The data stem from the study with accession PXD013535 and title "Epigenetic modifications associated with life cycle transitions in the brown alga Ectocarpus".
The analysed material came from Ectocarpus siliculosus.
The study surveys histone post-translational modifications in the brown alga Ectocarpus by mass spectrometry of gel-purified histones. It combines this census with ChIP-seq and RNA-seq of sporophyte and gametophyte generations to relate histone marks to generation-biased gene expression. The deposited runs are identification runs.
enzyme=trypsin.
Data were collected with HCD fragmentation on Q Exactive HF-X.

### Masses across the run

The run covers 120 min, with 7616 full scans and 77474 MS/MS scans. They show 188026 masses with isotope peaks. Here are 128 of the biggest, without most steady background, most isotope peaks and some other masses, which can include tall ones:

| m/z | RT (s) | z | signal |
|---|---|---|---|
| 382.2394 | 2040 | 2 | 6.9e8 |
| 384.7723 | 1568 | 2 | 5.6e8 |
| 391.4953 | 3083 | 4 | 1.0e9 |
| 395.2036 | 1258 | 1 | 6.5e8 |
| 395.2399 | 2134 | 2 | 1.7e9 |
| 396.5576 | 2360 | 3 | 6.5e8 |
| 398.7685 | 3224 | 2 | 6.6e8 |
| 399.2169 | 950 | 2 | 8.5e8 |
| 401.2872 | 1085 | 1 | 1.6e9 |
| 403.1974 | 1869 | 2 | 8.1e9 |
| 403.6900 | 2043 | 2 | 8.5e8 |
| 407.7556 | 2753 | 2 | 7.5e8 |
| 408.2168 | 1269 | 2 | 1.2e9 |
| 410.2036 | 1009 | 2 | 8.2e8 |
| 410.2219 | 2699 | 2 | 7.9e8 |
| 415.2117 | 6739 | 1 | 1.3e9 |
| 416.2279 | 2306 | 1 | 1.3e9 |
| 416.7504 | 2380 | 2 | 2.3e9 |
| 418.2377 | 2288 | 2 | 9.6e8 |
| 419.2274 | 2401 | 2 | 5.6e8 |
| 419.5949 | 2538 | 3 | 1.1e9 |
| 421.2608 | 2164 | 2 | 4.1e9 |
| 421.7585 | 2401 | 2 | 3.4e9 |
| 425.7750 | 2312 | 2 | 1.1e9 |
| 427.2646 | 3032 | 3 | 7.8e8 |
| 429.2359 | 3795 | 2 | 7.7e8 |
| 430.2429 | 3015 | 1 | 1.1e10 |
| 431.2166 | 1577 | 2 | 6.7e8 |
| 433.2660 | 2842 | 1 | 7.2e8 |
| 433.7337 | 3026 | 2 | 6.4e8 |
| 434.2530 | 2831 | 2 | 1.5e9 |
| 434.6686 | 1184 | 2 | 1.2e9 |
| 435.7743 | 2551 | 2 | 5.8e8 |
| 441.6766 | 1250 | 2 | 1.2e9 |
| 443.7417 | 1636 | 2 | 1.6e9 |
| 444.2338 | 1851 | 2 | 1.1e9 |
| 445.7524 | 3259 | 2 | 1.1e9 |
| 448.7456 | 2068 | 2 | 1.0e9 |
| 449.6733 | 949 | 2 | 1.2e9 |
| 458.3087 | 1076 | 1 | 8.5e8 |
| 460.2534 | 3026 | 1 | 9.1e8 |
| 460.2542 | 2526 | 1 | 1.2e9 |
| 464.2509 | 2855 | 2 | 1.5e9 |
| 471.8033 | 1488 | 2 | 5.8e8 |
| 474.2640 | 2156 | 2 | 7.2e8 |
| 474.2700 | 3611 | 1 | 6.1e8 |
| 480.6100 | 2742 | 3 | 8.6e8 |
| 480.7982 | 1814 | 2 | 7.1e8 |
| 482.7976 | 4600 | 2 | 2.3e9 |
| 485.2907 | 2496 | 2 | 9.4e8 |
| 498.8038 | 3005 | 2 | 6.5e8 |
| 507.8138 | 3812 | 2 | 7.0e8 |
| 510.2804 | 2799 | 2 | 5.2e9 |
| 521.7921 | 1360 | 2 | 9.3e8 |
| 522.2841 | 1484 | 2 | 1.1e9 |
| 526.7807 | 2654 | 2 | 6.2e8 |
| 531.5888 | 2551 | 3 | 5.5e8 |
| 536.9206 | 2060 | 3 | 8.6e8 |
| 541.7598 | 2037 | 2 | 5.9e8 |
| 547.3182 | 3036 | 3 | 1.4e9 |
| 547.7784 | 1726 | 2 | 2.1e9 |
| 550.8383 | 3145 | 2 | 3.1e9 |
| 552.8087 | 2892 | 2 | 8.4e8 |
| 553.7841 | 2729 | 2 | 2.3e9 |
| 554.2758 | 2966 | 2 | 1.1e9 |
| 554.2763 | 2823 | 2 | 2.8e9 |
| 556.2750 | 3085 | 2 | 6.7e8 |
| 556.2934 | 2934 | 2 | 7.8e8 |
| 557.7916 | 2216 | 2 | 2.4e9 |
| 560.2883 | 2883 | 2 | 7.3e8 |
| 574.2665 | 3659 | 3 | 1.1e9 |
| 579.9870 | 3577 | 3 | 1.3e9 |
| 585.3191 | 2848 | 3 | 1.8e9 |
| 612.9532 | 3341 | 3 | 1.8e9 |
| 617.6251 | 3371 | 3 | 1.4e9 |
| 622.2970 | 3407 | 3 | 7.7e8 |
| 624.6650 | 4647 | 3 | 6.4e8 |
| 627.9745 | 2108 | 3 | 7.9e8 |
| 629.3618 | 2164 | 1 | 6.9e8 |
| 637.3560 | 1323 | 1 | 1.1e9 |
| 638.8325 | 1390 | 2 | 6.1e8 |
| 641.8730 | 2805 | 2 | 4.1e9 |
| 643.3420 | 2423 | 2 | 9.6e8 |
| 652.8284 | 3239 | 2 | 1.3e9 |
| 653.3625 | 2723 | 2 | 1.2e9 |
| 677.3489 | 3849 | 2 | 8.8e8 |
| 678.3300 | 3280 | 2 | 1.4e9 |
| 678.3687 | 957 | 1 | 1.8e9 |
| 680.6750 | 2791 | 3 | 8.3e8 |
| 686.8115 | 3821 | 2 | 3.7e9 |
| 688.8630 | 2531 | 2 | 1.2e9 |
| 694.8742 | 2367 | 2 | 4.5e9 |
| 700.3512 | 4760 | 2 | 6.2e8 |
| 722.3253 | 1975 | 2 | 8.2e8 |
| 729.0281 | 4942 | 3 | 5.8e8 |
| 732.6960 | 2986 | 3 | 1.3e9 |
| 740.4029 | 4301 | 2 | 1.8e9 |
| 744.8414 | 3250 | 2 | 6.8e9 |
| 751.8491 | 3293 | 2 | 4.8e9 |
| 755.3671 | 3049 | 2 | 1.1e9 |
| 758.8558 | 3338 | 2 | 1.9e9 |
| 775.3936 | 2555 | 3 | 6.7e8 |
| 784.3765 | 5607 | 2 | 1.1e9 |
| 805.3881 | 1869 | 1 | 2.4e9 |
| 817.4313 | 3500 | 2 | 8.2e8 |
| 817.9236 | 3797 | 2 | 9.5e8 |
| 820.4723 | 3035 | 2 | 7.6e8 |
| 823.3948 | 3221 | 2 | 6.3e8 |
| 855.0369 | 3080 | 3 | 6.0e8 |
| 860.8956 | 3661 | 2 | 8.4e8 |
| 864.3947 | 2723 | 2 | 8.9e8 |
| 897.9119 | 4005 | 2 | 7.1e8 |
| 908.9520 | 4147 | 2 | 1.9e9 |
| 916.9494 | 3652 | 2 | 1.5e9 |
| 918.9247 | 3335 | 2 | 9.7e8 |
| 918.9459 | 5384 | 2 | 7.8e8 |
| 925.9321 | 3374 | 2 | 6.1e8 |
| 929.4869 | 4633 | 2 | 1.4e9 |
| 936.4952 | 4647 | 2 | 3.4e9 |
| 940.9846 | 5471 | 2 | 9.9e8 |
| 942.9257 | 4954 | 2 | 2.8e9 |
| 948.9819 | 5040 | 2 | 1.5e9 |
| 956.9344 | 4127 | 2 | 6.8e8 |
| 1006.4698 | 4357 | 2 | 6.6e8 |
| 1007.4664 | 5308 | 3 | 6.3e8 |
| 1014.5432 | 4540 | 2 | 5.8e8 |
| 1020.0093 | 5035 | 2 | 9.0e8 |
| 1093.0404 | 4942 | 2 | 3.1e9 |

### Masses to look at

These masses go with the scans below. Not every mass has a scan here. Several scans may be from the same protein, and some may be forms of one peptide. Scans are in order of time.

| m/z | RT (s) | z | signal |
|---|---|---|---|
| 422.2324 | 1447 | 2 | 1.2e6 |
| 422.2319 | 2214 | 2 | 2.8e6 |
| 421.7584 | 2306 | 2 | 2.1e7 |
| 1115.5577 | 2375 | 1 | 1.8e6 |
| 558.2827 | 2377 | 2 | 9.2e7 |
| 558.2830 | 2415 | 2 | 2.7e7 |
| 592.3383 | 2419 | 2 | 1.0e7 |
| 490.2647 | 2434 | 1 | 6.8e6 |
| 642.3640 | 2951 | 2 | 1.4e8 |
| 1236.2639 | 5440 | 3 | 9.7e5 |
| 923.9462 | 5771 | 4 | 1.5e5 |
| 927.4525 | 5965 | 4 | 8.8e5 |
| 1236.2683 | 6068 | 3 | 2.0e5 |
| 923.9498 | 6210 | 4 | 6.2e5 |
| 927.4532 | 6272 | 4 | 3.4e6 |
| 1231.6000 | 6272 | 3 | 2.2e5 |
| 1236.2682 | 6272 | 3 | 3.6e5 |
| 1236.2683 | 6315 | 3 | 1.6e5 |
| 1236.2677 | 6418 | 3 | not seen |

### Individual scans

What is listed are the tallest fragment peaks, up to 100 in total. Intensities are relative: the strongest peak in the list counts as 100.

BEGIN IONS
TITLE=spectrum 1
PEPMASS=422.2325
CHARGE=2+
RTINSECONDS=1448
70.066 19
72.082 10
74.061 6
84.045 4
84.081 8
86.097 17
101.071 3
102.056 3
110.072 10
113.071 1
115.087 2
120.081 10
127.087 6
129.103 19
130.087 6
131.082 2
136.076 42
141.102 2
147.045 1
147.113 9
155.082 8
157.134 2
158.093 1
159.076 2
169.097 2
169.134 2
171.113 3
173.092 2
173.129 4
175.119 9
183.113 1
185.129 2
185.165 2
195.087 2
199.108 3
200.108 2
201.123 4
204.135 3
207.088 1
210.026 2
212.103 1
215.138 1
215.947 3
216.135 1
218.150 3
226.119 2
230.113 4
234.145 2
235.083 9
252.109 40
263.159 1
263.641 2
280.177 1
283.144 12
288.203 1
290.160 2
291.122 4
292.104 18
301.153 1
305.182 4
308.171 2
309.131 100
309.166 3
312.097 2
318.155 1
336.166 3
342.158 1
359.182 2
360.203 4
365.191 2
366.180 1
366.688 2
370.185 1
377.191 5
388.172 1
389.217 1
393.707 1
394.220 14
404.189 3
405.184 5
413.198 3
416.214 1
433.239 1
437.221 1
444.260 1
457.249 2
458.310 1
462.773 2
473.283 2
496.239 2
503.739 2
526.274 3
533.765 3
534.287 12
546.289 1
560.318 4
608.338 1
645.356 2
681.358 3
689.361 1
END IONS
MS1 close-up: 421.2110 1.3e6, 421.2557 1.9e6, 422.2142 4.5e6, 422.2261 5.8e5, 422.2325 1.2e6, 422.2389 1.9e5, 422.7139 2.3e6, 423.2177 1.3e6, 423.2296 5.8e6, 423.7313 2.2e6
Best hit: PTVDVQGK
Confidence: toss-up
Annotated peaks:
70.066	Imm-P
129.103	y_1-H2O
72.082	Imm-V
147.113	y_1
84.081	Imm-K-NH3
130.087	y_1-NH3
74.061	Imm-T
84.045	Imm-Q-NH3
171.113	a_2
204.135	y_2
199.108	b_2
101.071	Imm-Q
365.191	y_7-NH3^2
645.356	y_6
546.289	y_5
216.135	y_4^2

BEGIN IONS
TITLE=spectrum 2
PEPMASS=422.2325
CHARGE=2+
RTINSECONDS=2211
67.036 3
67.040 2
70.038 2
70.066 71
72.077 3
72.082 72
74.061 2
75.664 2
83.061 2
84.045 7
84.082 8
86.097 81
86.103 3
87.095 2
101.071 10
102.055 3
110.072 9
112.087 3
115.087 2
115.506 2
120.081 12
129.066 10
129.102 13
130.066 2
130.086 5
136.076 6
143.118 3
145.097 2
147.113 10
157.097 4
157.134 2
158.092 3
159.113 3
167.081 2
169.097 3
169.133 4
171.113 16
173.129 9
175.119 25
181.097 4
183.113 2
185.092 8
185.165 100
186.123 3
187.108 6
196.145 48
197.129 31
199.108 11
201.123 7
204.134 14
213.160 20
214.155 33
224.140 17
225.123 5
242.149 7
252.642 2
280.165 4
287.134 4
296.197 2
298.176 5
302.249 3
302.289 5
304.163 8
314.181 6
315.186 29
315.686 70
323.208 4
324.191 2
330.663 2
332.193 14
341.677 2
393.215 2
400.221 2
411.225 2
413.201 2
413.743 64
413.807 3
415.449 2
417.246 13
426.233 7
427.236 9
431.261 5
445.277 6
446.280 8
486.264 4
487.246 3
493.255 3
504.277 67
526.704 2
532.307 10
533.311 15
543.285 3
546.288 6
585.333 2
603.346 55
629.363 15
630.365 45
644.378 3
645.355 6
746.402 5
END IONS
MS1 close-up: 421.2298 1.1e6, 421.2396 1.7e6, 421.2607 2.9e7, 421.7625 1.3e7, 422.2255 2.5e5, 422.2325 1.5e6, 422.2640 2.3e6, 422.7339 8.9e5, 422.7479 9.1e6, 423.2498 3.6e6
Best hit: PTVDVQGK
Confidence: near certain
Annotated peaks:
72.082	Imm-V
70.066	Imm-P
171.113	a_2
204.134	y_2
332.193	y_3
129.102	y_1-H2O
199.108	b_2
147.113	y_1
101.071	Imm-Q
84.082	Imm-K-NH3
84.045	Imm-Q-NH3
187.108	y_2-NH3
546.288	y_5
645.355	y_6
314.181	y_3-H2O
431.261	y_4
746.402	y_7
298.176	b_3
130.086	y_1-NH3
181.097	b_2-H2O
280.165	b_3-H2O
186.123	y_2-H2O
74.061	Imm-T
413.201	b_4

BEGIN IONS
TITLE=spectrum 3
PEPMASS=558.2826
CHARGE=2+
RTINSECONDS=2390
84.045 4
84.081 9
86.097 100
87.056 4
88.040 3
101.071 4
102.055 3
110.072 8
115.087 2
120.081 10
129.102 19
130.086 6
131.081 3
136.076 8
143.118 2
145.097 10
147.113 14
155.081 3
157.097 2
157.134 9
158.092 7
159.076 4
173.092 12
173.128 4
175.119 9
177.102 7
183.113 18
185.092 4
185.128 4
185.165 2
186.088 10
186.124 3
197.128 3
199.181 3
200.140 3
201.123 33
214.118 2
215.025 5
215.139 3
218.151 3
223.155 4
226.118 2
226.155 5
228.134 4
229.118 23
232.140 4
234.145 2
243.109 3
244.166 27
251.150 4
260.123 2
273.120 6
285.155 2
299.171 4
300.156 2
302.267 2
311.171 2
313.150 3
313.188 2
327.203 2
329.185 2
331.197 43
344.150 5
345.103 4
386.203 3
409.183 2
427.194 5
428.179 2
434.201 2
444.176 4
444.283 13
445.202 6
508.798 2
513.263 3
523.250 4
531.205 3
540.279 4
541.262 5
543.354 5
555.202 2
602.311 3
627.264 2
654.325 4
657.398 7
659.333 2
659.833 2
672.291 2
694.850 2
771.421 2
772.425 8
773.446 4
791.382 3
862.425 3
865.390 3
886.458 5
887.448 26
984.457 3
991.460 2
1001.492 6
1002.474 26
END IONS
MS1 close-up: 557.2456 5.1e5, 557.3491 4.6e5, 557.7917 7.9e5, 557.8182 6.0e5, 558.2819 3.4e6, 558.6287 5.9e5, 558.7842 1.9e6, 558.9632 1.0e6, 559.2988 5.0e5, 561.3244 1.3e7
Best hit: LDDN(deam)NVISPK
Confidence: very likely
Annotated peaks:
86.097	Imm-L/I
331.197	y_3
201.123	a_2
244.166	y_2
887.448	y_8
1002.474	y_9
229.118	b_2
129.102	y_1-H2O
147.113	y_1
444.283	y_4
84.081	Imm-K-NH3
772.425	y_7
657.398	y_6
130.086	y_1-NH3
543.354	y_5
344.150	b_3
226.155	y_2-H2O
87.056	Imm-N
444.176	int DN(deam)NV
185.092	int SP
345.103	int DN(deam)N
88.040	Imm-D
984.457	y_9-H2O
186.124	int NV-CO
214.118	int NV
672.291	b_6
313.188	y_3-H2O
555.202	b_5-H2O
157.097	int SP-CO
327.203	int NVI

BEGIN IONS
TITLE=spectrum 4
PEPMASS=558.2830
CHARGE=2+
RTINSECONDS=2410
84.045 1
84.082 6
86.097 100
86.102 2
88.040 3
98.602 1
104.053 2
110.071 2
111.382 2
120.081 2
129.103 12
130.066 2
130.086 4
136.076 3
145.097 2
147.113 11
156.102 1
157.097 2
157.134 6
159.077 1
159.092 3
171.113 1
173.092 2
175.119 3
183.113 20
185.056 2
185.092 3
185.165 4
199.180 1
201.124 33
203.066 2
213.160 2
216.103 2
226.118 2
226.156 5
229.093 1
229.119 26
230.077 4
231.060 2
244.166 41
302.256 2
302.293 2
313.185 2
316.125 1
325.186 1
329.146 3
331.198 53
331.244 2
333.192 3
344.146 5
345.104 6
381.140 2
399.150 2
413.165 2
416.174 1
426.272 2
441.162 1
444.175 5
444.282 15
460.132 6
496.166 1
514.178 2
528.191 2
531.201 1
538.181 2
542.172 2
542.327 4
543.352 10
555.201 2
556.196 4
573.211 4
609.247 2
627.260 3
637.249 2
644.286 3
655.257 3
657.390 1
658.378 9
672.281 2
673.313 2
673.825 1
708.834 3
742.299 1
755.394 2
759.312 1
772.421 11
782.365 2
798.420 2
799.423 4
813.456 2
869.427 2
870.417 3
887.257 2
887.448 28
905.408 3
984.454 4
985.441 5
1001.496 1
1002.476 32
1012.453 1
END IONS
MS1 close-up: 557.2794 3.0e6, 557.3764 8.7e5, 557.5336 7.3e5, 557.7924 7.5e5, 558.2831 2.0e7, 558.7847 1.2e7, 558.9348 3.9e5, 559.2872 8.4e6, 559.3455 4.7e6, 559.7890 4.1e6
The same precursor as scan 3 and at about the same time. A modification may sit on another residue here, which would move the fragments between the two sites. Recurring here: that scan's y_1, y_2, y_3, y_4, y_5, y_7, y_8 and y_9.
Best hit: LDDNN(deam)VISPK
Confidence: very likely
Lower-ranked matches: LDDN(deam)NVISPK [long shot]
Annotated peaks, assuming the first:
86.097	Imm-L/I
331.198	y_3
244.166	y_2
201.124	a_2
1002.476	y_9
887.448	y_8
229.119	b_2
444.282	y_4
129.103	y_1-H2O
147.113	y_1
772.421	y_7
543.352	y_5
658.378	y_6
345.104	int DDN
460.132	int DDNN(deam)
84.082	Imm-K-NH3
344.146	b_3
226.156	y_2-H2O
444.175	int DNN(deam)V
985.441	y_9-NH3
130.086	y_1-NH3
230.077	int DN
185.165	int VI-CO
573.211	b_5
329.146	int NN(deam)V
88.040	Imm-D
655.257	b_6-NH3
185.092	int SP
870.417	y_8-NH3
644.286	a_6
672.281	b_6
755.394	y_7-NH3
313.185	y_3-H2O
231.060	int DD
426.272	y_4-H2O
213.160	int VI
157.097	int SP-CO
203.066	int DD-CO
555.201	b_5-H2O
441.162	b_4-NH3

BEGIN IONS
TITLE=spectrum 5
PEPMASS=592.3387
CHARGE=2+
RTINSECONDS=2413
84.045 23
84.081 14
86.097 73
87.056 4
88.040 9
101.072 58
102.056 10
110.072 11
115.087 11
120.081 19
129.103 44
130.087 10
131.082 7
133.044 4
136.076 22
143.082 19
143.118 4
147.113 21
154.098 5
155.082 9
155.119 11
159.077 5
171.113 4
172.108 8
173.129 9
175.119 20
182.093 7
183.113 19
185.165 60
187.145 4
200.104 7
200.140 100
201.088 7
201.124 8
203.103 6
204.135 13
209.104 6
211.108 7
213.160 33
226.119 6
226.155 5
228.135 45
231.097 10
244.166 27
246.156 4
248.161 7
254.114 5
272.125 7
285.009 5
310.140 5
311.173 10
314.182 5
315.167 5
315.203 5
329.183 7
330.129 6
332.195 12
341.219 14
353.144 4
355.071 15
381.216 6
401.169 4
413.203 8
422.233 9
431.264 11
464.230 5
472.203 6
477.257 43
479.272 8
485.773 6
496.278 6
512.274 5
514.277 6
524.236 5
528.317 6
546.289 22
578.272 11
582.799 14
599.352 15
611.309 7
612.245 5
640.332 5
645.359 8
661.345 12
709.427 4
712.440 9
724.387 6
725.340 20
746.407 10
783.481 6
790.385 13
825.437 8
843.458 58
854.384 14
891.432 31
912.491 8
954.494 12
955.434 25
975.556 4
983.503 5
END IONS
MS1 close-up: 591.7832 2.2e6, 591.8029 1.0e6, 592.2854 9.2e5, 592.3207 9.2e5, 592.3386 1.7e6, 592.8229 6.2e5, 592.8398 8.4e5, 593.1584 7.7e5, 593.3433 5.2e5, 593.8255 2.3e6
Compared with scan 2, this peptide measures about 340.21 Da heavier. The peaks in common include scan 2's y_1, y_2, y_3, y_4, y_5, y_6 and y_7.
Best hit: IVQPTVDVQGK
Confidence: near certain
Annotated peaks:
86.097	Imm-L/I
185.165	a_2
101.072	Imm-Q
843.458	y_8
129.103	y_1-H2O
477.257	y_9-H2O^2
213.160	b_2
84.045	Imm-Q-NH3
546.289	y_5
147.113	y_1
341.219	b_3
84.081	Imm-K-NH3
204.135	y_2
954.494	y_9-NH3
332.195	y_3
431.264	y_4
130.087	y_1-NH3
746.407	y_7
422.233	y_8^2
88.040	Imm-D
413.203	int PTVD
645.359	y_6
512.274	int PTVDV
314.182	y_3-H2O
640.332	int PTVDVQ
315.167	y_3-NH3

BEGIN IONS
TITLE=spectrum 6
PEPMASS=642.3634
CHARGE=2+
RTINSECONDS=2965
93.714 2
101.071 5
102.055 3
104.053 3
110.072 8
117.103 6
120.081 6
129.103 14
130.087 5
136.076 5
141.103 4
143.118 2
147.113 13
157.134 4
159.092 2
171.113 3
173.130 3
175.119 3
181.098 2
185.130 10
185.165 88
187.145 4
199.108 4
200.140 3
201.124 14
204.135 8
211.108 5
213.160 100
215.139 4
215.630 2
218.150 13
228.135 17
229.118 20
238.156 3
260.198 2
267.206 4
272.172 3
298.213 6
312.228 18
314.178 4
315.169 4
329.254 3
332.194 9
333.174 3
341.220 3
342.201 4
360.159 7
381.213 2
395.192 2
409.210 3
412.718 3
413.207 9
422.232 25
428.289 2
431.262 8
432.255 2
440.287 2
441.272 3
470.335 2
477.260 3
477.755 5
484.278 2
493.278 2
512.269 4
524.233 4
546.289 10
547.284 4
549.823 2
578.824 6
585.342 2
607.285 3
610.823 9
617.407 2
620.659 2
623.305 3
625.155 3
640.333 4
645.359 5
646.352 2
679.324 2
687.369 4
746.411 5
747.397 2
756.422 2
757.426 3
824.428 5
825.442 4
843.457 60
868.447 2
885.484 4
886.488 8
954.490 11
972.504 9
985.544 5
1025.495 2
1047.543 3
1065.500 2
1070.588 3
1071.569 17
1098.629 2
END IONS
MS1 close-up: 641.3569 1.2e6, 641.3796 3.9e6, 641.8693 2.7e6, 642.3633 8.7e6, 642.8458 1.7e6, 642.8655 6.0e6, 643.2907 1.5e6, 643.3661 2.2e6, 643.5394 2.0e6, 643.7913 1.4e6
Relative to scan 5, this peptide measures about 100.05 Da heavier. Recurring here: scan 5's y_2, y_3, y_4, y_5, y_6, y_7, y_8 and y_8^2. Shifted by that mass: scan 5's b_3 to 441.272 (b_4 here).
Best hit: VIVQ(deam)PTVDVQGK
Confidence: near certain
Annotated peaks:
213.160	b_2
185.165	a_2
843.457	y_8
422.232	y_8^2
229.118	int VQ(deam)
312.228	b_3
228.135	int VQ
1071.569	y_10
129.103	y_1-H2O
201.124	int TV
147.113	y_1
954.490	y_9-H2O
546.289	y_5
413.207	int PTVD
972.504	y_9
332.194	y_3
431.262	y_4
204.135	y_2
130.087	y_1-NH3
746.411	y_7
101.071	Imm-Q
645.359	y_6
640.333	int PTVDVQ
512.269	int PTVDV
199.108	int PT
342.201	int IVQ(deam)
825.442	y_8-H2O
315.169	y_3-NH3
314.178	y_6-H2O^2
171.113	int PT-CO
173.130	int TV-CO
441.272	b_4
200.140	int VQ-CO
181.098	int PT-H2O

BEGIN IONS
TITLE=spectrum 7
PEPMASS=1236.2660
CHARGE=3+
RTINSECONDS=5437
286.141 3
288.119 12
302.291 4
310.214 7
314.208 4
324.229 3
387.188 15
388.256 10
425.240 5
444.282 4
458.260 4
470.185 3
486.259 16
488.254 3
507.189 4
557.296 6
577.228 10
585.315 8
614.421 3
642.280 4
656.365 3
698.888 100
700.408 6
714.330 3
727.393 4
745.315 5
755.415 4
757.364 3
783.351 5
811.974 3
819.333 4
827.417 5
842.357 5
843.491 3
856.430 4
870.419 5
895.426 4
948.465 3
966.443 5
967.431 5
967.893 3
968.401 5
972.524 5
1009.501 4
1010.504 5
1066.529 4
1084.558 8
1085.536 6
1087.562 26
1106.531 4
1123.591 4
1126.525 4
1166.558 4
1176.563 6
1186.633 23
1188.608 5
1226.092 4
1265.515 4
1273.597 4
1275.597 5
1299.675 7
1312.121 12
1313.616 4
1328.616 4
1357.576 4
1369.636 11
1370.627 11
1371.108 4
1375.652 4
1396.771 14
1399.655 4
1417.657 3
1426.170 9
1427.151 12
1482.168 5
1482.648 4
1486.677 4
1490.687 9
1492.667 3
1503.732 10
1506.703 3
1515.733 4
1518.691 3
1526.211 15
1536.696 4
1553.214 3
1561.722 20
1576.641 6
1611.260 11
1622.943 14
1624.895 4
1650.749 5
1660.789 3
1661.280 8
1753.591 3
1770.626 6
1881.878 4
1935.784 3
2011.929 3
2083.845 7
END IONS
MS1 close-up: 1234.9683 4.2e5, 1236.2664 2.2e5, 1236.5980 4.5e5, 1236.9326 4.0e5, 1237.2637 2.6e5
Best hit: TGEVVVAAELDGDVTSAELTVNHAEDSAVLE(me)VC(cam)HR
Confidence: likely
Lower-ranked matches: TGEVVVAAELDGDVTSAELTVNHAEDSAVLEVC(cam)HR(me) [long shot]
Annotated peaks, assuming the first:
1561.722	y_29^2
486.259	b_5
387.188	b_4
1526.211	y_28^2
1312.121	b_26^2
288.119	b_3
1611.260	y_30^2
1369.636	y_25^2
1490.687	y_27^2
1426.170	y_26^2
1084.558	b_11
585.315	b_6
1661.280	y_31^2 13C
1176.563	y_21^2
1482.168	y_27-NH3^2
827.417	y_6
1650.749	y_14
727.393	b_8
458.260	a_5
1226.092	y_22^2
856.430	b_9
314.208	int LTV
1066.529	b_11-H2O
1399.655	y_12
1536.696	y_13
1328.616	y_11
1518.691	y_13-H2O
1553.214	y_29-NH3^2
1660.789	y_31^2
286.141	y_4^2
656.365	b_7
714.330	y_5
1417.657	y_26-NH3^2

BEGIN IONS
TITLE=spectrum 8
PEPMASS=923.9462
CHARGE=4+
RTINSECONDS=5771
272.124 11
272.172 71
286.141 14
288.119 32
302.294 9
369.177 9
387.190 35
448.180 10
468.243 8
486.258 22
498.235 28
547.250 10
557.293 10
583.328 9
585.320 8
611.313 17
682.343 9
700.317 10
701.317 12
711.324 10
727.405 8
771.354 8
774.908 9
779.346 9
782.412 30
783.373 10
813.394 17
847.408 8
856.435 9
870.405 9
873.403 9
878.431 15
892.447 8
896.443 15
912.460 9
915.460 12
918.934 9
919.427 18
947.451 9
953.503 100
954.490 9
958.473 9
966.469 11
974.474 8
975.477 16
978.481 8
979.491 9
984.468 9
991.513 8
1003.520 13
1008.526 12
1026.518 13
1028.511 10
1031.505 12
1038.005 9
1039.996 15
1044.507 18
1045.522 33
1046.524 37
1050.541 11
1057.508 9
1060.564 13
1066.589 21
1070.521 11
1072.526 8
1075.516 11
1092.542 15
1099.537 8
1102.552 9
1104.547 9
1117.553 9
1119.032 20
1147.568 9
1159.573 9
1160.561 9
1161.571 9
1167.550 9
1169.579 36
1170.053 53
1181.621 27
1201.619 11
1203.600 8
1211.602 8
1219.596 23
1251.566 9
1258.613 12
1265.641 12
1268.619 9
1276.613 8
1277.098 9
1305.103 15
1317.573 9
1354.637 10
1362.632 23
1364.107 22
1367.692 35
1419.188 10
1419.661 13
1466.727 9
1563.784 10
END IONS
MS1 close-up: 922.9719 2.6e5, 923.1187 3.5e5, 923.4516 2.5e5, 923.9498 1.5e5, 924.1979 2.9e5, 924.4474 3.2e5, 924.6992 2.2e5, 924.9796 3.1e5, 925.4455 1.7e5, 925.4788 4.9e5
Best hit: TGEVVVAAELDGDVTSAELTVNHAEDSAVLEVC(cam)HR
Confidence: near certain
Annotated peaks:
1169.579	y_21^2
387.190	b_4
288.119	b_3
1362.632	y_25^2
486.258	b_5
1119.032	y_20^2
813.394	y_6
975.477	y_17^2
1039.996	y_18^2
1305.103	y_24^2
286.141	y_4^2
1031.505	y_18-NH3^2
272.124	int AAE
966.469	y_8-NH3
1070.521	y_9
1075.516	y_19^2
1419.188	y_26^2
700.317	y_5
1160.561	y_21-H2O^2
918.934	y_16^2
369.177	b_4-H2O
912.460	y_7
856.435	b_9
870.405	y_24^3
1167.550	y_10-H2O
1276.613	y_23^2
585.320	b_6
468.243	b_5-H2O
727.405	b_8

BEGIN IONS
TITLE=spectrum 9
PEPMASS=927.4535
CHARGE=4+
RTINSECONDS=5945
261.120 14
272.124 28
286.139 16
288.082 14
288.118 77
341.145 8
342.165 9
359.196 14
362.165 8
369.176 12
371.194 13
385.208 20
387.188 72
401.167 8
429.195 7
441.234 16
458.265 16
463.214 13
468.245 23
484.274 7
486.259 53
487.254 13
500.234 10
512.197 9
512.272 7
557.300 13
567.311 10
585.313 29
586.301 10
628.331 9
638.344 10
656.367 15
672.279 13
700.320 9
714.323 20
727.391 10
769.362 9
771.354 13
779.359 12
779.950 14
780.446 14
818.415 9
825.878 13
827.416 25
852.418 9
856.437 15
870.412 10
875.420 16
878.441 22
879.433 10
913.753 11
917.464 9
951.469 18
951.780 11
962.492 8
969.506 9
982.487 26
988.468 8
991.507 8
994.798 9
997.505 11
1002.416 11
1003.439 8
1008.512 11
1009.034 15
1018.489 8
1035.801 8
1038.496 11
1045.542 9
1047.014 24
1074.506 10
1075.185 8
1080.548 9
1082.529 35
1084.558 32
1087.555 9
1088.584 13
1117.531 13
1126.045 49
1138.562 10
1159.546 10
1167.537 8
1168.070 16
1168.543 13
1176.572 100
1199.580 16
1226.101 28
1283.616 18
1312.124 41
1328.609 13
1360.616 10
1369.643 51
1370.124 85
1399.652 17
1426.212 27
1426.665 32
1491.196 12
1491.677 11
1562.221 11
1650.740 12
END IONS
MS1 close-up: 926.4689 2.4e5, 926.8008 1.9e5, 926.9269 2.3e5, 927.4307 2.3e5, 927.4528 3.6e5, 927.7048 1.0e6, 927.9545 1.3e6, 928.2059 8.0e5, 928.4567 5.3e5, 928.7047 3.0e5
Relative to scan 8, the neutral mass is about 14.03 Da heavier. The peaks in common include that scan's b_3, b_4, b_5, b_6, b_8, b_9 and y_4^2. Shifted by that mass, divided by the ion's charge: scan 8's y_6 to 827.416, y_17^2 to 982.487, y_18^2 to 1047.014, y_19^2 to 1082.529, y_20^2 to 1126.045.
Best hit: TGEVVVAAELDGDVTSAELTVNHAEDSAVLE(me)VC(cam)HR
Confidence: likely
Lower-ranked matches: TGEVVVAAELDGDVTSAELTVNHAEDSAVLEVC(cam)HR(me) [long shot]
Annotated peaks, assuming the first:
1176.572	y_21^2
288.118	b_3
387.188	b_4
486.259	b_5
1369.643	y_25^2
1126.045	y_20^2
1312.124	b_26^2
1082.529	y_19^2
1084.558	b_11
585.313	b_6
1226.101	y_22^2
272.124	int AAE
982.487	y_17^2
827.416	y_6
1047.014	y_18^2
468.245	b_5-H2O
385.208	int GEVV
714.323	y_5
1283.616	y_23^2
1399.652	y_12
1168.070	y_21-NH3^2
875.420	y_15^2
1199.580	y_10
286.139	y_4^2
856.437	b_9
656.367	b_7
288.082	int DGD
371.194	int VAAE
825.878	y_14^2
1117.531	y_20-NH3^2
1328.609	y_11
369.176	b_4-H2O
1650.740	y_14
1038.496	y_18-NH3^2
997.505	y_8
638.344	b_7-H2O
567.311	b_6-H2O
1360.616	y_25-H2O^2
727.391	b_8
1074.506	y_30^3
969.506	b_10
401.167	int LDGD
429.195	int AELD

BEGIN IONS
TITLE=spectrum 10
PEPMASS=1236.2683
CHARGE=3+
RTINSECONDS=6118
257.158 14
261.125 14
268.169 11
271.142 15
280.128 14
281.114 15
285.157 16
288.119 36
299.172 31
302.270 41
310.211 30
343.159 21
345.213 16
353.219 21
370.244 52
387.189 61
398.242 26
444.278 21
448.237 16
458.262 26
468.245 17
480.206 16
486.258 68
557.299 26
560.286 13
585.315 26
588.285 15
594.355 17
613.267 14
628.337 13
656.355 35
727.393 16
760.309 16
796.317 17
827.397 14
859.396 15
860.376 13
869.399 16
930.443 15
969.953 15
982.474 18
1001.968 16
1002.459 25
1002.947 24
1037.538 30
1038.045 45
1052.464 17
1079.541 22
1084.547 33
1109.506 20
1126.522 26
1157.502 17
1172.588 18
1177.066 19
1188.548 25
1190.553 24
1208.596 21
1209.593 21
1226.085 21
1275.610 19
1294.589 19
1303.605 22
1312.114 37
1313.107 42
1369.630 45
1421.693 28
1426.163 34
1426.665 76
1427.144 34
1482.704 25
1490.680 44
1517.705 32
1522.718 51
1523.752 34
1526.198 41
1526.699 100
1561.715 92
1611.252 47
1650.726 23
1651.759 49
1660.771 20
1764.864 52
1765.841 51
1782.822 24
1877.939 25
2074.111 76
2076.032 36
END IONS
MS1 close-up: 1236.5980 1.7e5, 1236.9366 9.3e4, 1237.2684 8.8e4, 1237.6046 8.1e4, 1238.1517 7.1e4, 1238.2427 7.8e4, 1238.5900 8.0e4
Best hit: TGEVVVAAELDGDVTSAELTVNHAEDSAVLE(me)VC(cam)HR
Confidence: long shot
Annotated peaks:
1526.699	y_28^2 13C
1561.715	y_29^2
1426.665	y_26^2 13C
486.258	b_5
387.189	b_4
1765.841	y_33-H2O^2
1651.759	y_31-H2O^2
1611.252	y_30^2
1369.630	y_25^2
1490.680	y_27^2
1526.198	y_28^2
1312.114	b_26^2
288.119	b_3
656.355	b_7
1426.163	y_26^2
1084.547	b_11
1517.705	y_28-NH3^2
585.315	b_6
1650.726	y_14
1303.605	b_26-NH3^2
1226.085	y_22^2
1660.771	y_31^2
982.474	y_17^2
468.245	b_5-H2O
727.393	b_8
827.397	y_6

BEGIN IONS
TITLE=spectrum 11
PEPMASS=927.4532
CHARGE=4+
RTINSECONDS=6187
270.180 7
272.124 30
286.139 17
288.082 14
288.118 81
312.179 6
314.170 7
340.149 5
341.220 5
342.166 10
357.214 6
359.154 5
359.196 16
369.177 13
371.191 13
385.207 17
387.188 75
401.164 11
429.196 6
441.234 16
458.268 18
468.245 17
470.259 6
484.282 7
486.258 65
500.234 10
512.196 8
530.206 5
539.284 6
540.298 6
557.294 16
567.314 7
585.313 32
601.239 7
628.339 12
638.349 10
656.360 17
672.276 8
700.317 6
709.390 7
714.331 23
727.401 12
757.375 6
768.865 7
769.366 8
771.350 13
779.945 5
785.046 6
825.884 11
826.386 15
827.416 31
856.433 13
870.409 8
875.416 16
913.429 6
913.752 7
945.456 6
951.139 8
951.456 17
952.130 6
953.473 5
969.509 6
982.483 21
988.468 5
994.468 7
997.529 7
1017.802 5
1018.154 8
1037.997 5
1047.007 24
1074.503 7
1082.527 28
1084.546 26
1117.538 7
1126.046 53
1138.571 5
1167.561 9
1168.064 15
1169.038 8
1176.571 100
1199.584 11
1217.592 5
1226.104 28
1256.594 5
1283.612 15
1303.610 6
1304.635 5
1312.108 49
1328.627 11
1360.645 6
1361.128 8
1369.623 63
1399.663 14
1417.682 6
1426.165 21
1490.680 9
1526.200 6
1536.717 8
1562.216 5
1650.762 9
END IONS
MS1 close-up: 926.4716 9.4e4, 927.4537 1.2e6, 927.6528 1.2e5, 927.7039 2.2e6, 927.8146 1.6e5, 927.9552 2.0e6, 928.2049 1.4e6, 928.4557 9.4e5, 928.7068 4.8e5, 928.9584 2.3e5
Compared with scan 8, this peptide measures about 14.03 Da heavier. The peaks in common include scan 8's b_3, b_4, b_5, b_6, b_8, b_9 and y_4^2. Shifted by that mass, divided by the ion's charge: that scan's y_5 to 714.331, y_6 to 827.416, y_17^2 to 982.483, y_18^2 to 1047.007, y_19^2 to 1082.527.
Best hit: TGEVVVAAELDGDVTSAELTVNHAEDSAVLE(me)VC(cam)HR
Confidence: very likely
Annotated peaks:
1176.571	y_21^2
288.118	b_3
387.188	b_4
486.258	b_5
1369.623	y_25^2
1126.046	y_20^2
1312.108	b_26^2
585.313	b_6
827.416	y_6
272.124	int AAE
1226.104	y_22^2
1082.527	y_19^2
1084.546	b_11
1047.007	y_18^2
714.331	y_5
1426.165	y_26^2
982.483	y_17^2
385.207	int GEVV
468.245	b_5-H2O
286.139	y_4^2
656.360	b_7
875.416	y_15^2
826.386	y_14^2 13C
1168.064	y_21-NH3^2
1283.612	y_23^2
288.082	int DGD
1399.663	y_12
369.177	b_4-H2O
856.433	b_9
371.191	int VAAE
727.401	b_8
825.884	y_14^2
1328.627	y_11
401.164	int LDGD
1199.584	y_10
638.349	b_7-H2O
1490.680	y_27^2
1650.762	y_14
1167.561	y_21-H2O^2
1361.128	y_25-NH3^2
951.139	y_26^3
769.366	y_13^2 13C
1536.717	y_13
768.865	y_13^2
567.314	b_6-H2O
997.529	y_8
270.180	int VVA
709.390	b_8-H2O
1074.503	y_30^3
1117.538	y_20-NH3^2
314.170	int AEL
1303.610	b_26-NH3^2
312.179	y_2
969.509	b_10
1360.645	y_25-H2O^2
429.196	int AELD
1526.200	y_28^2
1417.682	y_26-NH3^2
913.429	y_25^3
1217.592	y_22-NH3^2
1037.997	y_18-H2O^2
341.220	int VVAA
1256.594	b_13
1017.802	y_28^3

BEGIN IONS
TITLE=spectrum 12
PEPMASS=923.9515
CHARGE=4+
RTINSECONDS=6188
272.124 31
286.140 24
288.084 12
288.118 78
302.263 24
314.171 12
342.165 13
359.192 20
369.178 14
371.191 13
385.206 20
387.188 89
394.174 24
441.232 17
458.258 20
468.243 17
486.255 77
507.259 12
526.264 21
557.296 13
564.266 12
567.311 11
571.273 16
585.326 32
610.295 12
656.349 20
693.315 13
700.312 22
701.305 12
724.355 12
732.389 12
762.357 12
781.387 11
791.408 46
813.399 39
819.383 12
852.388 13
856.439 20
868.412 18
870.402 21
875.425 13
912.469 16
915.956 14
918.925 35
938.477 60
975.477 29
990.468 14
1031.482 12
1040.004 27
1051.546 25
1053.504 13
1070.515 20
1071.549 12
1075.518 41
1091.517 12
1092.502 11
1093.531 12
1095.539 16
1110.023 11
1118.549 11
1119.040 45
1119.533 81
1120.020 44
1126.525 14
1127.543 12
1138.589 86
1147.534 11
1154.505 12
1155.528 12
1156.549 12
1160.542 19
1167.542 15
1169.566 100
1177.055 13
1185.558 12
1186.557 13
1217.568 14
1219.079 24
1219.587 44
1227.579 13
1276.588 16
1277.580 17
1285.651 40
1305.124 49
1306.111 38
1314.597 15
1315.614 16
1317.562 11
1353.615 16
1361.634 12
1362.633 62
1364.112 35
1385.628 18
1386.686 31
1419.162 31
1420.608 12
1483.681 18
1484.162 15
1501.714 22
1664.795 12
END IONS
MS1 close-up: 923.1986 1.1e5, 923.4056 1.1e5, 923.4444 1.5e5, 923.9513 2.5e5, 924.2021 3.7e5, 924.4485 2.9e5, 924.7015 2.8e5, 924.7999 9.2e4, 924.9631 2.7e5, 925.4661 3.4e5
Same precursor as scan 8, but 7 min later. Shared peaks include that scan's y_19^2, y_20^2, y_21^2, y_23^2, y_24^2, y_24^3, y_25^2 and y_26^2.
Best hit: TGEVVVAAELDGDVTSAELTVNHAEDSAVLEVC(cam)HR
Confidence: near certain
Annotated peaks:
1169.566	y_21^2
387.188	b_4
1119.533	y_20^2 13C
288.118	b_3
486.255	b_5
1362.633	y_25^2
1305.124	y_24^2
1119.040	y_20^2
1219.587	y_22^2 13C
1075.518	y_19^2
813.399	y_6
918.925	y_16^2
585.326	b_6
1419.162	y_26^2
272.124	int AAE
975.477	y_17^2
1040.004	y_18^2
1219.079	y_22^2
286.140	y_4^2
700.312	y_5
870.402	y_24^3
1070.515	y_9
359.192	a_4
458.258	a_5
856.439	b_9
385.206	int GEVV
656.349	b_7
1160.542	y_21-H2O^2
1483.681	y_27^2
868.412	y_15^2
1385.628	y_12
468.243	b_5-H2O
1353.615	y_25-H2O^2
1276.588	y_23^2
912.469	y_7
571.273	y_4
1167.542	y_10-H2O
1314.597	y_11
369.178	b_4-H2O
371.191	int VAAE
693.315	y_12^2
1186.557	y_10 13C
1053.504	y_9-NH3
1031.482	y_18-NH3^2
1185.558	y_10
314.171	int AEL
567.311	b_6-H2O
1110.023	y_20-H2O^2

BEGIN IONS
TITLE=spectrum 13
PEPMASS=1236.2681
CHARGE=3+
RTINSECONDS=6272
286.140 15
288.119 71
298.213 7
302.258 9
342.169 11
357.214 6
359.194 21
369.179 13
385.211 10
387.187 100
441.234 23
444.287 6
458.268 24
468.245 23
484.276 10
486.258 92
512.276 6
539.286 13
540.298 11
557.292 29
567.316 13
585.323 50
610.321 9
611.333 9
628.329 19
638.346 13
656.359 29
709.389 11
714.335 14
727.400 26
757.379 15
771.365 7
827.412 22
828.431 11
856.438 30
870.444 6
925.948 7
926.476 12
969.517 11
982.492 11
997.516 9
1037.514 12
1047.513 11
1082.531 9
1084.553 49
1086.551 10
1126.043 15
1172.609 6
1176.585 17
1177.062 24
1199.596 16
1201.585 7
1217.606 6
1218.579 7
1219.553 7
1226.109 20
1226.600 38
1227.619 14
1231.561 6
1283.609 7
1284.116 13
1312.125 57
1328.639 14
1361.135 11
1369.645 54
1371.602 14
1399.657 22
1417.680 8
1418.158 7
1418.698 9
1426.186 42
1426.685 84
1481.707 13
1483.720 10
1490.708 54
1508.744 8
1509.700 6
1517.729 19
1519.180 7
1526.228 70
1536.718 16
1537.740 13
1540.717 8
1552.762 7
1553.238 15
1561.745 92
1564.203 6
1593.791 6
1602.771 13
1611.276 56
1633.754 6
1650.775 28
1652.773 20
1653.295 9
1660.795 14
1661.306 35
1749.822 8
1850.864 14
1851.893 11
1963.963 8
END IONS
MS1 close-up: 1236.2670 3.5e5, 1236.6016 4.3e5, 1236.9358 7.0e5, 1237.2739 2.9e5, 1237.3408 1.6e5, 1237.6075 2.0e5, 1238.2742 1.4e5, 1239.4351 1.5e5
Relative to scan 12, the neutral mass is about 14.01 Da heavier. The peaks in common include scan 12's b_3, b_4, b_5, b_6, b_7 and b_9. Moved by the same mass, divided by the ion's charge: scan 12's y_6 to 827.412, y_7 to 926.476, y_12 to 1399.657, y_16^2 to 925.948, y_17^2 to 982.492.
Best hit: TGEVVVAAELDGDVTSAELTVNHAEDSAVLEVC(pam)HR
Confidence: likely
Annotated peaks:
387.187	b_4
486.258	b_5
1561.745	b_31^2
1426.685	y_26^2 13C
288.119	b_3
1526.228	y_28^2
1312.125	b_26^2
1611.276	b_32^2
1369.645	y_25^2
1490.708	y_27^2
585.323	b_6
1084.553	b_11
1426.186	y_26^2
1226.600	y_22^2 13C
1661.306	y_31^2 13C
856.438	b_9
656.359	b_7
1650.775	y_14
727.400	b_8
468.245	b_5-H2O
1399.657	y_12
827.412	y_6
359.194	a_4
1226.109	y_22^2
1517.729	y_28-NH3^2
1176.585	y_21^2
1199.596	y_10
1536.718	y_13
1553.238	b_31-NH3^2
286.140	int GEV
1126.043	y_20^2
714.335	y_5
1328.639	y_11
1660.795	y_31^2
1850.864	y_16
638.346	b_7-H2O
1481.707	y_27-H2O^2
1284.116	y_23^2 13C
567.316	b_6-H2O
1602.771	b_32-NH3^2
369.179	b_4-H2O
926.476	y_7
1361.135	y_25-NH3^2
969.517	b_10
709.389	b_8-H2O
982.492	y_17^2
385.211	int GEVV
997.516	y_8
1082.531	y_19^2
1749.822	y_15
1417.680	y_26-NH3^2
1963.963	y_17
1552.762	b_31-H2O^2
1283.609	y_23^2
298.213	int VVV
925.948	y_16^2
1633.754	y_14-NH3
1217.606	y_22-NH3^2

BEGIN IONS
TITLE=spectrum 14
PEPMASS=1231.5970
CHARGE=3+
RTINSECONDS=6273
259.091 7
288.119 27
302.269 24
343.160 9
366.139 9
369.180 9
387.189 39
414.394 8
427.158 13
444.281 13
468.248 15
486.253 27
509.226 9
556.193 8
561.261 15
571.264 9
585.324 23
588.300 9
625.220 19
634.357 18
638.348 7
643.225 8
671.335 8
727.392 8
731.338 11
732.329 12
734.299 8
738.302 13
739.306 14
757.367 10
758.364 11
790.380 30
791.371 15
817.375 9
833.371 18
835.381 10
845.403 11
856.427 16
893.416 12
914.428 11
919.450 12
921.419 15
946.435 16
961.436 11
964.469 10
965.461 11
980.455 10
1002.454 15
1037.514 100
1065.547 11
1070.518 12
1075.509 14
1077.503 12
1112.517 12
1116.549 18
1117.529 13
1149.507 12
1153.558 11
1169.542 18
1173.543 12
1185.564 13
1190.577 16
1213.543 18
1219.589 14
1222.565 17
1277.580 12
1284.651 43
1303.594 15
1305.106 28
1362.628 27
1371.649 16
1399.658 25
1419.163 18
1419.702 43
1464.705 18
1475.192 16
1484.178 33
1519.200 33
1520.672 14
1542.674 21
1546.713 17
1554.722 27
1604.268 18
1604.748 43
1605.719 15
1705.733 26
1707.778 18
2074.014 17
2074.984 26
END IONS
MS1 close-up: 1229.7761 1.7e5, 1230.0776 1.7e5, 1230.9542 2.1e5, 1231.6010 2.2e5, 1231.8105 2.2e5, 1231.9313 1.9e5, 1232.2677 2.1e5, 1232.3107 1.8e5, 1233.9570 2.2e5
The same neutral mass as scan 12, in a different charge state. Shared peaks include that scan's y_4, y_9, y_10, y_19^2, y_21^2, y_24^2, y_25^2 and y_26^2.
Best hit: TGEVVVAAELDGDVTSAELTVNHAEDSAVLEVC(cam)HR
Confidence: very likely
Annotated peaks:
387.189	b_4
1519.200	y_28^2
1305.106	y_24^2
1554.722	y_29^2
486.253	b_5
1362.628	y_25^2
288.119	b_3
585.324	b_6
1169.542	y_21^2
1419.163	y_26^2
1604.268	y_30^2
856.427	b_9
1475.192	y_27-NH3^2
1303.594	b_26-NH3^2
468.248	b_5-H2O
1075.509	y_19^2
1185.564	y_10
1070.518	y_9
369.180	b_4-H2O
571.264	y_4
727.392	b_8
638.348	b_7-H2O

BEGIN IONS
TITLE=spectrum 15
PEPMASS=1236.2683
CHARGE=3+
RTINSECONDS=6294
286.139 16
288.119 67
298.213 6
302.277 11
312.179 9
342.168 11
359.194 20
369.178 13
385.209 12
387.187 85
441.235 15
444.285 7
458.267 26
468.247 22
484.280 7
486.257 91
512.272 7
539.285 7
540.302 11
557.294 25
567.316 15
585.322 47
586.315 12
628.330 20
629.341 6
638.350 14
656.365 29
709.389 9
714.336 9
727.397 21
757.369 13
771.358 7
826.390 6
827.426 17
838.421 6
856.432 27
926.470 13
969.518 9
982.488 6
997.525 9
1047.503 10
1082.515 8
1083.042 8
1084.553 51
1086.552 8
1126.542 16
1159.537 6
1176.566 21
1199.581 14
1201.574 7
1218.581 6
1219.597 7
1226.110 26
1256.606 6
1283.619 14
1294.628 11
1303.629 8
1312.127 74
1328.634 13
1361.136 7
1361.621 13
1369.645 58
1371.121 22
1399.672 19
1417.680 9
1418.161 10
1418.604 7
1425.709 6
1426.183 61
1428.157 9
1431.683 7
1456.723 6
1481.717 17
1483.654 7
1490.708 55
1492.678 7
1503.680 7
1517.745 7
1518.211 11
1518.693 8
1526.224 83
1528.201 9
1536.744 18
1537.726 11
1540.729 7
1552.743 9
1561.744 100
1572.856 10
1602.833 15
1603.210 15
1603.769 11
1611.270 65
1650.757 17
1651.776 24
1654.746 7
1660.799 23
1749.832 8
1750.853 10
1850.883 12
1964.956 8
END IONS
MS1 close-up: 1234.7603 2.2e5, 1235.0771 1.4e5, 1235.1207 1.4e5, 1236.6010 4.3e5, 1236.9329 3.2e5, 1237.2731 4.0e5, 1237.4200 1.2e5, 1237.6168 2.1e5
Compared with scan 12, the neutral mass is about 14.01 Da heavier. The peaks in common include scan 12's b_3, b_4, b_5, b_6, b_7 and b_9. Moved by the same mass, divided by the ion's charge: that scan's y_7 to 926.470, y_10 to 1199.581, y_17^2 to 982.488, y_19^2 to 1082.515, y_21^2 to 1176.566.
Best hit: TGEVVVAAELDGDVTSAELTVNHAEDSAVLEVC(pam)HR
Confidence: likely
Annotated peaks:
1561.744	b_31^2
486.257	b_5
387.187	b_4
1526.224	y_28^2
1312.127	b_26^2
288.119	b_3
1611.270	b_32^2
1426.183	y_26^2
1369.645	y_25^2
1490.708	y_27^2
1084.553	b_11
585.322	b_6
656.365	b_7
856.432	b_9
1226.110	y_22^2
1651.776	y_31-H2O^2
1660.799	y_31^2
468.247	b_5-H2O
1176.566	y_21^2
727.397	b_8
359.194	a_4
1399.672	y_12
1536.744	y_13
827.426	y_6
1650.757	y_14
1481.717	y_27-H2O^2
286.139	int GEV
567.316	b_6-H2O
638.350	b_7-H2O
1283.619	y_23^2
1199.581	y_10
369.178	b_4-H2O
1328.634	y_11
926.470	y_7
385.209	int GEVV
1850.883	y_16
714.336	y_5
1552.743	b_31-H2O^2
709.389	b_8-H2O
997.525	y_8
312.179	y_2
969.518	b_10
1417.680	y_26-NH3^2
1303.629	b_26-NH3^2
1749.832	y_15
1518.693	y_13-H2O
1082.515	y_19^2
1361.136	y_25-NH3^2
1431.683	b_29-H2O^2
1456.723	b_15
1256.606	b_13
982.488	y_17^2
838.421	b_9-H2O
298.213	int VVV

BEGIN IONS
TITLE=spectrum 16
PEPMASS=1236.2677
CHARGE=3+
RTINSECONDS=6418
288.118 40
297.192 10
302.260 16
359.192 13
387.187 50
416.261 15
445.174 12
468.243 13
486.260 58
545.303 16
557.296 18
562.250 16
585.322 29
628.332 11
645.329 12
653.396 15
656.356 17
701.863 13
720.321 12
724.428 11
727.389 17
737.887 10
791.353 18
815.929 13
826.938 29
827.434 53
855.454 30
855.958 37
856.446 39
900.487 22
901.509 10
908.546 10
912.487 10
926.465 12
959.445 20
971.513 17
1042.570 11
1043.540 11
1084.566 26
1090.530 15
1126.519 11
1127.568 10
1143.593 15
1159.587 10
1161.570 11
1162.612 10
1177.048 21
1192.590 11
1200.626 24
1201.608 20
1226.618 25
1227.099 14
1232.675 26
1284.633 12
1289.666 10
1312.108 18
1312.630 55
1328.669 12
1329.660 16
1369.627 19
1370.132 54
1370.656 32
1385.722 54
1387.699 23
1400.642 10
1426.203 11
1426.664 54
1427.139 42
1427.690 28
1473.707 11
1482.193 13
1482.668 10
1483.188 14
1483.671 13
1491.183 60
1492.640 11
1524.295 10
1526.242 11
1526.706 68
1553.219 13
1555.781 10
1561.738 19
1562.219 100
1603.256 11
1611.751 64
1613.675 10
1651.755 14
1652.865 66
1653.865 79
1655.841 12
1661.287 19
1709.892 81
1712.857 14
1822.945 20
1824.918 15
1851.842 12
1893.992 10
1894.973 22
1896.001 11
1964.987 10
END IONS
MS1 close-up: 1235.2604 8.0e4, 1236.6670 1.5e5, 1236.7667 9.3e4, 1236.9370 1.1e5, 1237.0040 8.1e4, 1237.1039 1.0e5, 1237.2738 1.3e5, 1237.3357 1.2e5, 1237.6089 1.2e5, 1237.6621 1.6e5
Best hit: TGEVVVAAELDGDVTSAELTVNHAEDSAVLE(me)VC(cam)HR
Confidence: long shot
Lower-ranked matches: TGEVVVAAELDGD(me)VTSAELTVNHAEDSAVLEVC(cam)HR [long shot]
Annotated peaks, assuming the first:
486.260	b_5
1370.132	y_25^2 13C
827.434	y_6
387.187	b_4
288.118	b_3
856.446	b_9
585.322	b_6
1084.566	b_11
1369.627	y_25^2
1561.738	y_29^2
1312.108	b_26^2
656.356	b_7
727.389	b_8
359.192	a_4
468.243	b_5-H2O
1553.219	y_29-NH3^2
1482.193	y_27-NH3^2
1426.203	y_26^2
1526.242	y_28^2

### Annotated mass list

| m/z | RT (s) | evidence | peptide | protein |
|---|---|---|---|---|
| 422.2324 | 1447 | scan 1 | PTVDVQGK (uncertain) | Adhesin domain-containing protein (D8LJ91), if the peptide is right |
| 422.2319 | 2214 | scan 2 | PTVDVQGK | Adhesin domain-containing protein (D8LJ91) |
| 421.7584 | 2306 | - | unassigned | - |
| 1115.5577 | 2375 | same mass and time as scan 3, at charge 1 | LDDN(deam)NVISPK | Adhesin domain-containing protein (D8LJ91) |
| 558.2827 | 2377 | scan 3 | LDDN(deam)NVISPK | Adhesin domain-containing protein (D8LJ91) |
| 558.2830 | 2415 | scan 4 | LDDNN(deam)VISPK (site uncertain) | Adhesin domain-containing protein (D8LJ91) |
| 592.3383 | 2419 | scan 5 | IVQPTVDVQGK | Adhesin domain-containing protein (D8LJ91) |
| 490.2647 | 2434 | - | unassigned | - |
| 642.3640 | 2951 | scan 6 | VIVQ(deam)PTVDVQGK | Adhesin domain-containing protein (D8LJ91) |
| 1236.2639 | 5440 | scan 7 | TGEVVVAAELDGDVTSAELTVNHAEDSAVLE(me)VC(cam)HR (site uncertain) | Adhesin domain-containing protein (D8LJ91) |
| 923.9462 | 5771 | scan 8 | TGEVVVAAELDGDVTSAELTVNHAEDSAVLEVC(cam)HR | Adhesin domain-containing protein (D8LJ91) |
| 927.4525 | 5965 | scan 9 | TGEVVVAAELDGDVTSAELTVNHAEDSAVLE(me)VC(cam)HR (site uncertain) | Adhesin domain-containing protein (D8LJ91) |
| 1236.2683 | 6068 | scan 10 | TGEVVVAAELDGDVTSAELTVNHAEDSAVLE(me)VC(cam)HR (only a guess) | Adhesin domain-containing protein (D8LJ91), if the peptide is right |
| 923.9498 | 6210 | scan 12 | TGEVVVAAELDGDVTSAELTVNHAEDSAVLEVC(cam)HR | Adhesin domain-containing protein (D8LJ91) |
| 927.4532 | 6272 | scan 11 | TGEVVVAAELDGDVTSAELTVNHAEDSAVLE(me)VC(cam)HR | Adhesin domain-containing protein (D8LJ91) |
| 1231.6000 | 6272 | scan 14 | TGEVVVAAELDGDVTSAELTVNHAEDSAVLEVC(cam)HR | Adhesin domain-containing protein (D8LJ91) |
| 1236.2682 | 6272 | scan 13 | TGEVVVAAELDGDVTSAELTVNHAEDSAVLEVC(pam)HR (uncertain) | Adhesin domain-containing protein (D8LJ91), if the peptide is right |
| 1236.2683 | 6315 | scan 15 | TGEVVVAAELDGDVTSAELTVNHAEDSAVLEVC(pam)HR (uncertain) | Adhesin domain-containing protein (D8LJ91), if the peptide is right |
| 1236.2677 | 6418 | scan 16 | TGEVVVAAELDGDVTSAELTVNHAEDSAVLE(me)VC(cam)HR (only a guess) | Adhesin domain-containing protein (D8LJ91), if the peptide is right |

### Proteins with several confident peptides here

- Scans 2, 3, 4, 5, 6, 7, 8, 9, 11, 12 and 14: 5 peptides of Adhesin domain-containing protein (Esi_0024_0144, D8LJ91). These scans cover residues 171-227 of its 292 residues. Scans 1, 10, 13, 15 and 16 may belong here too.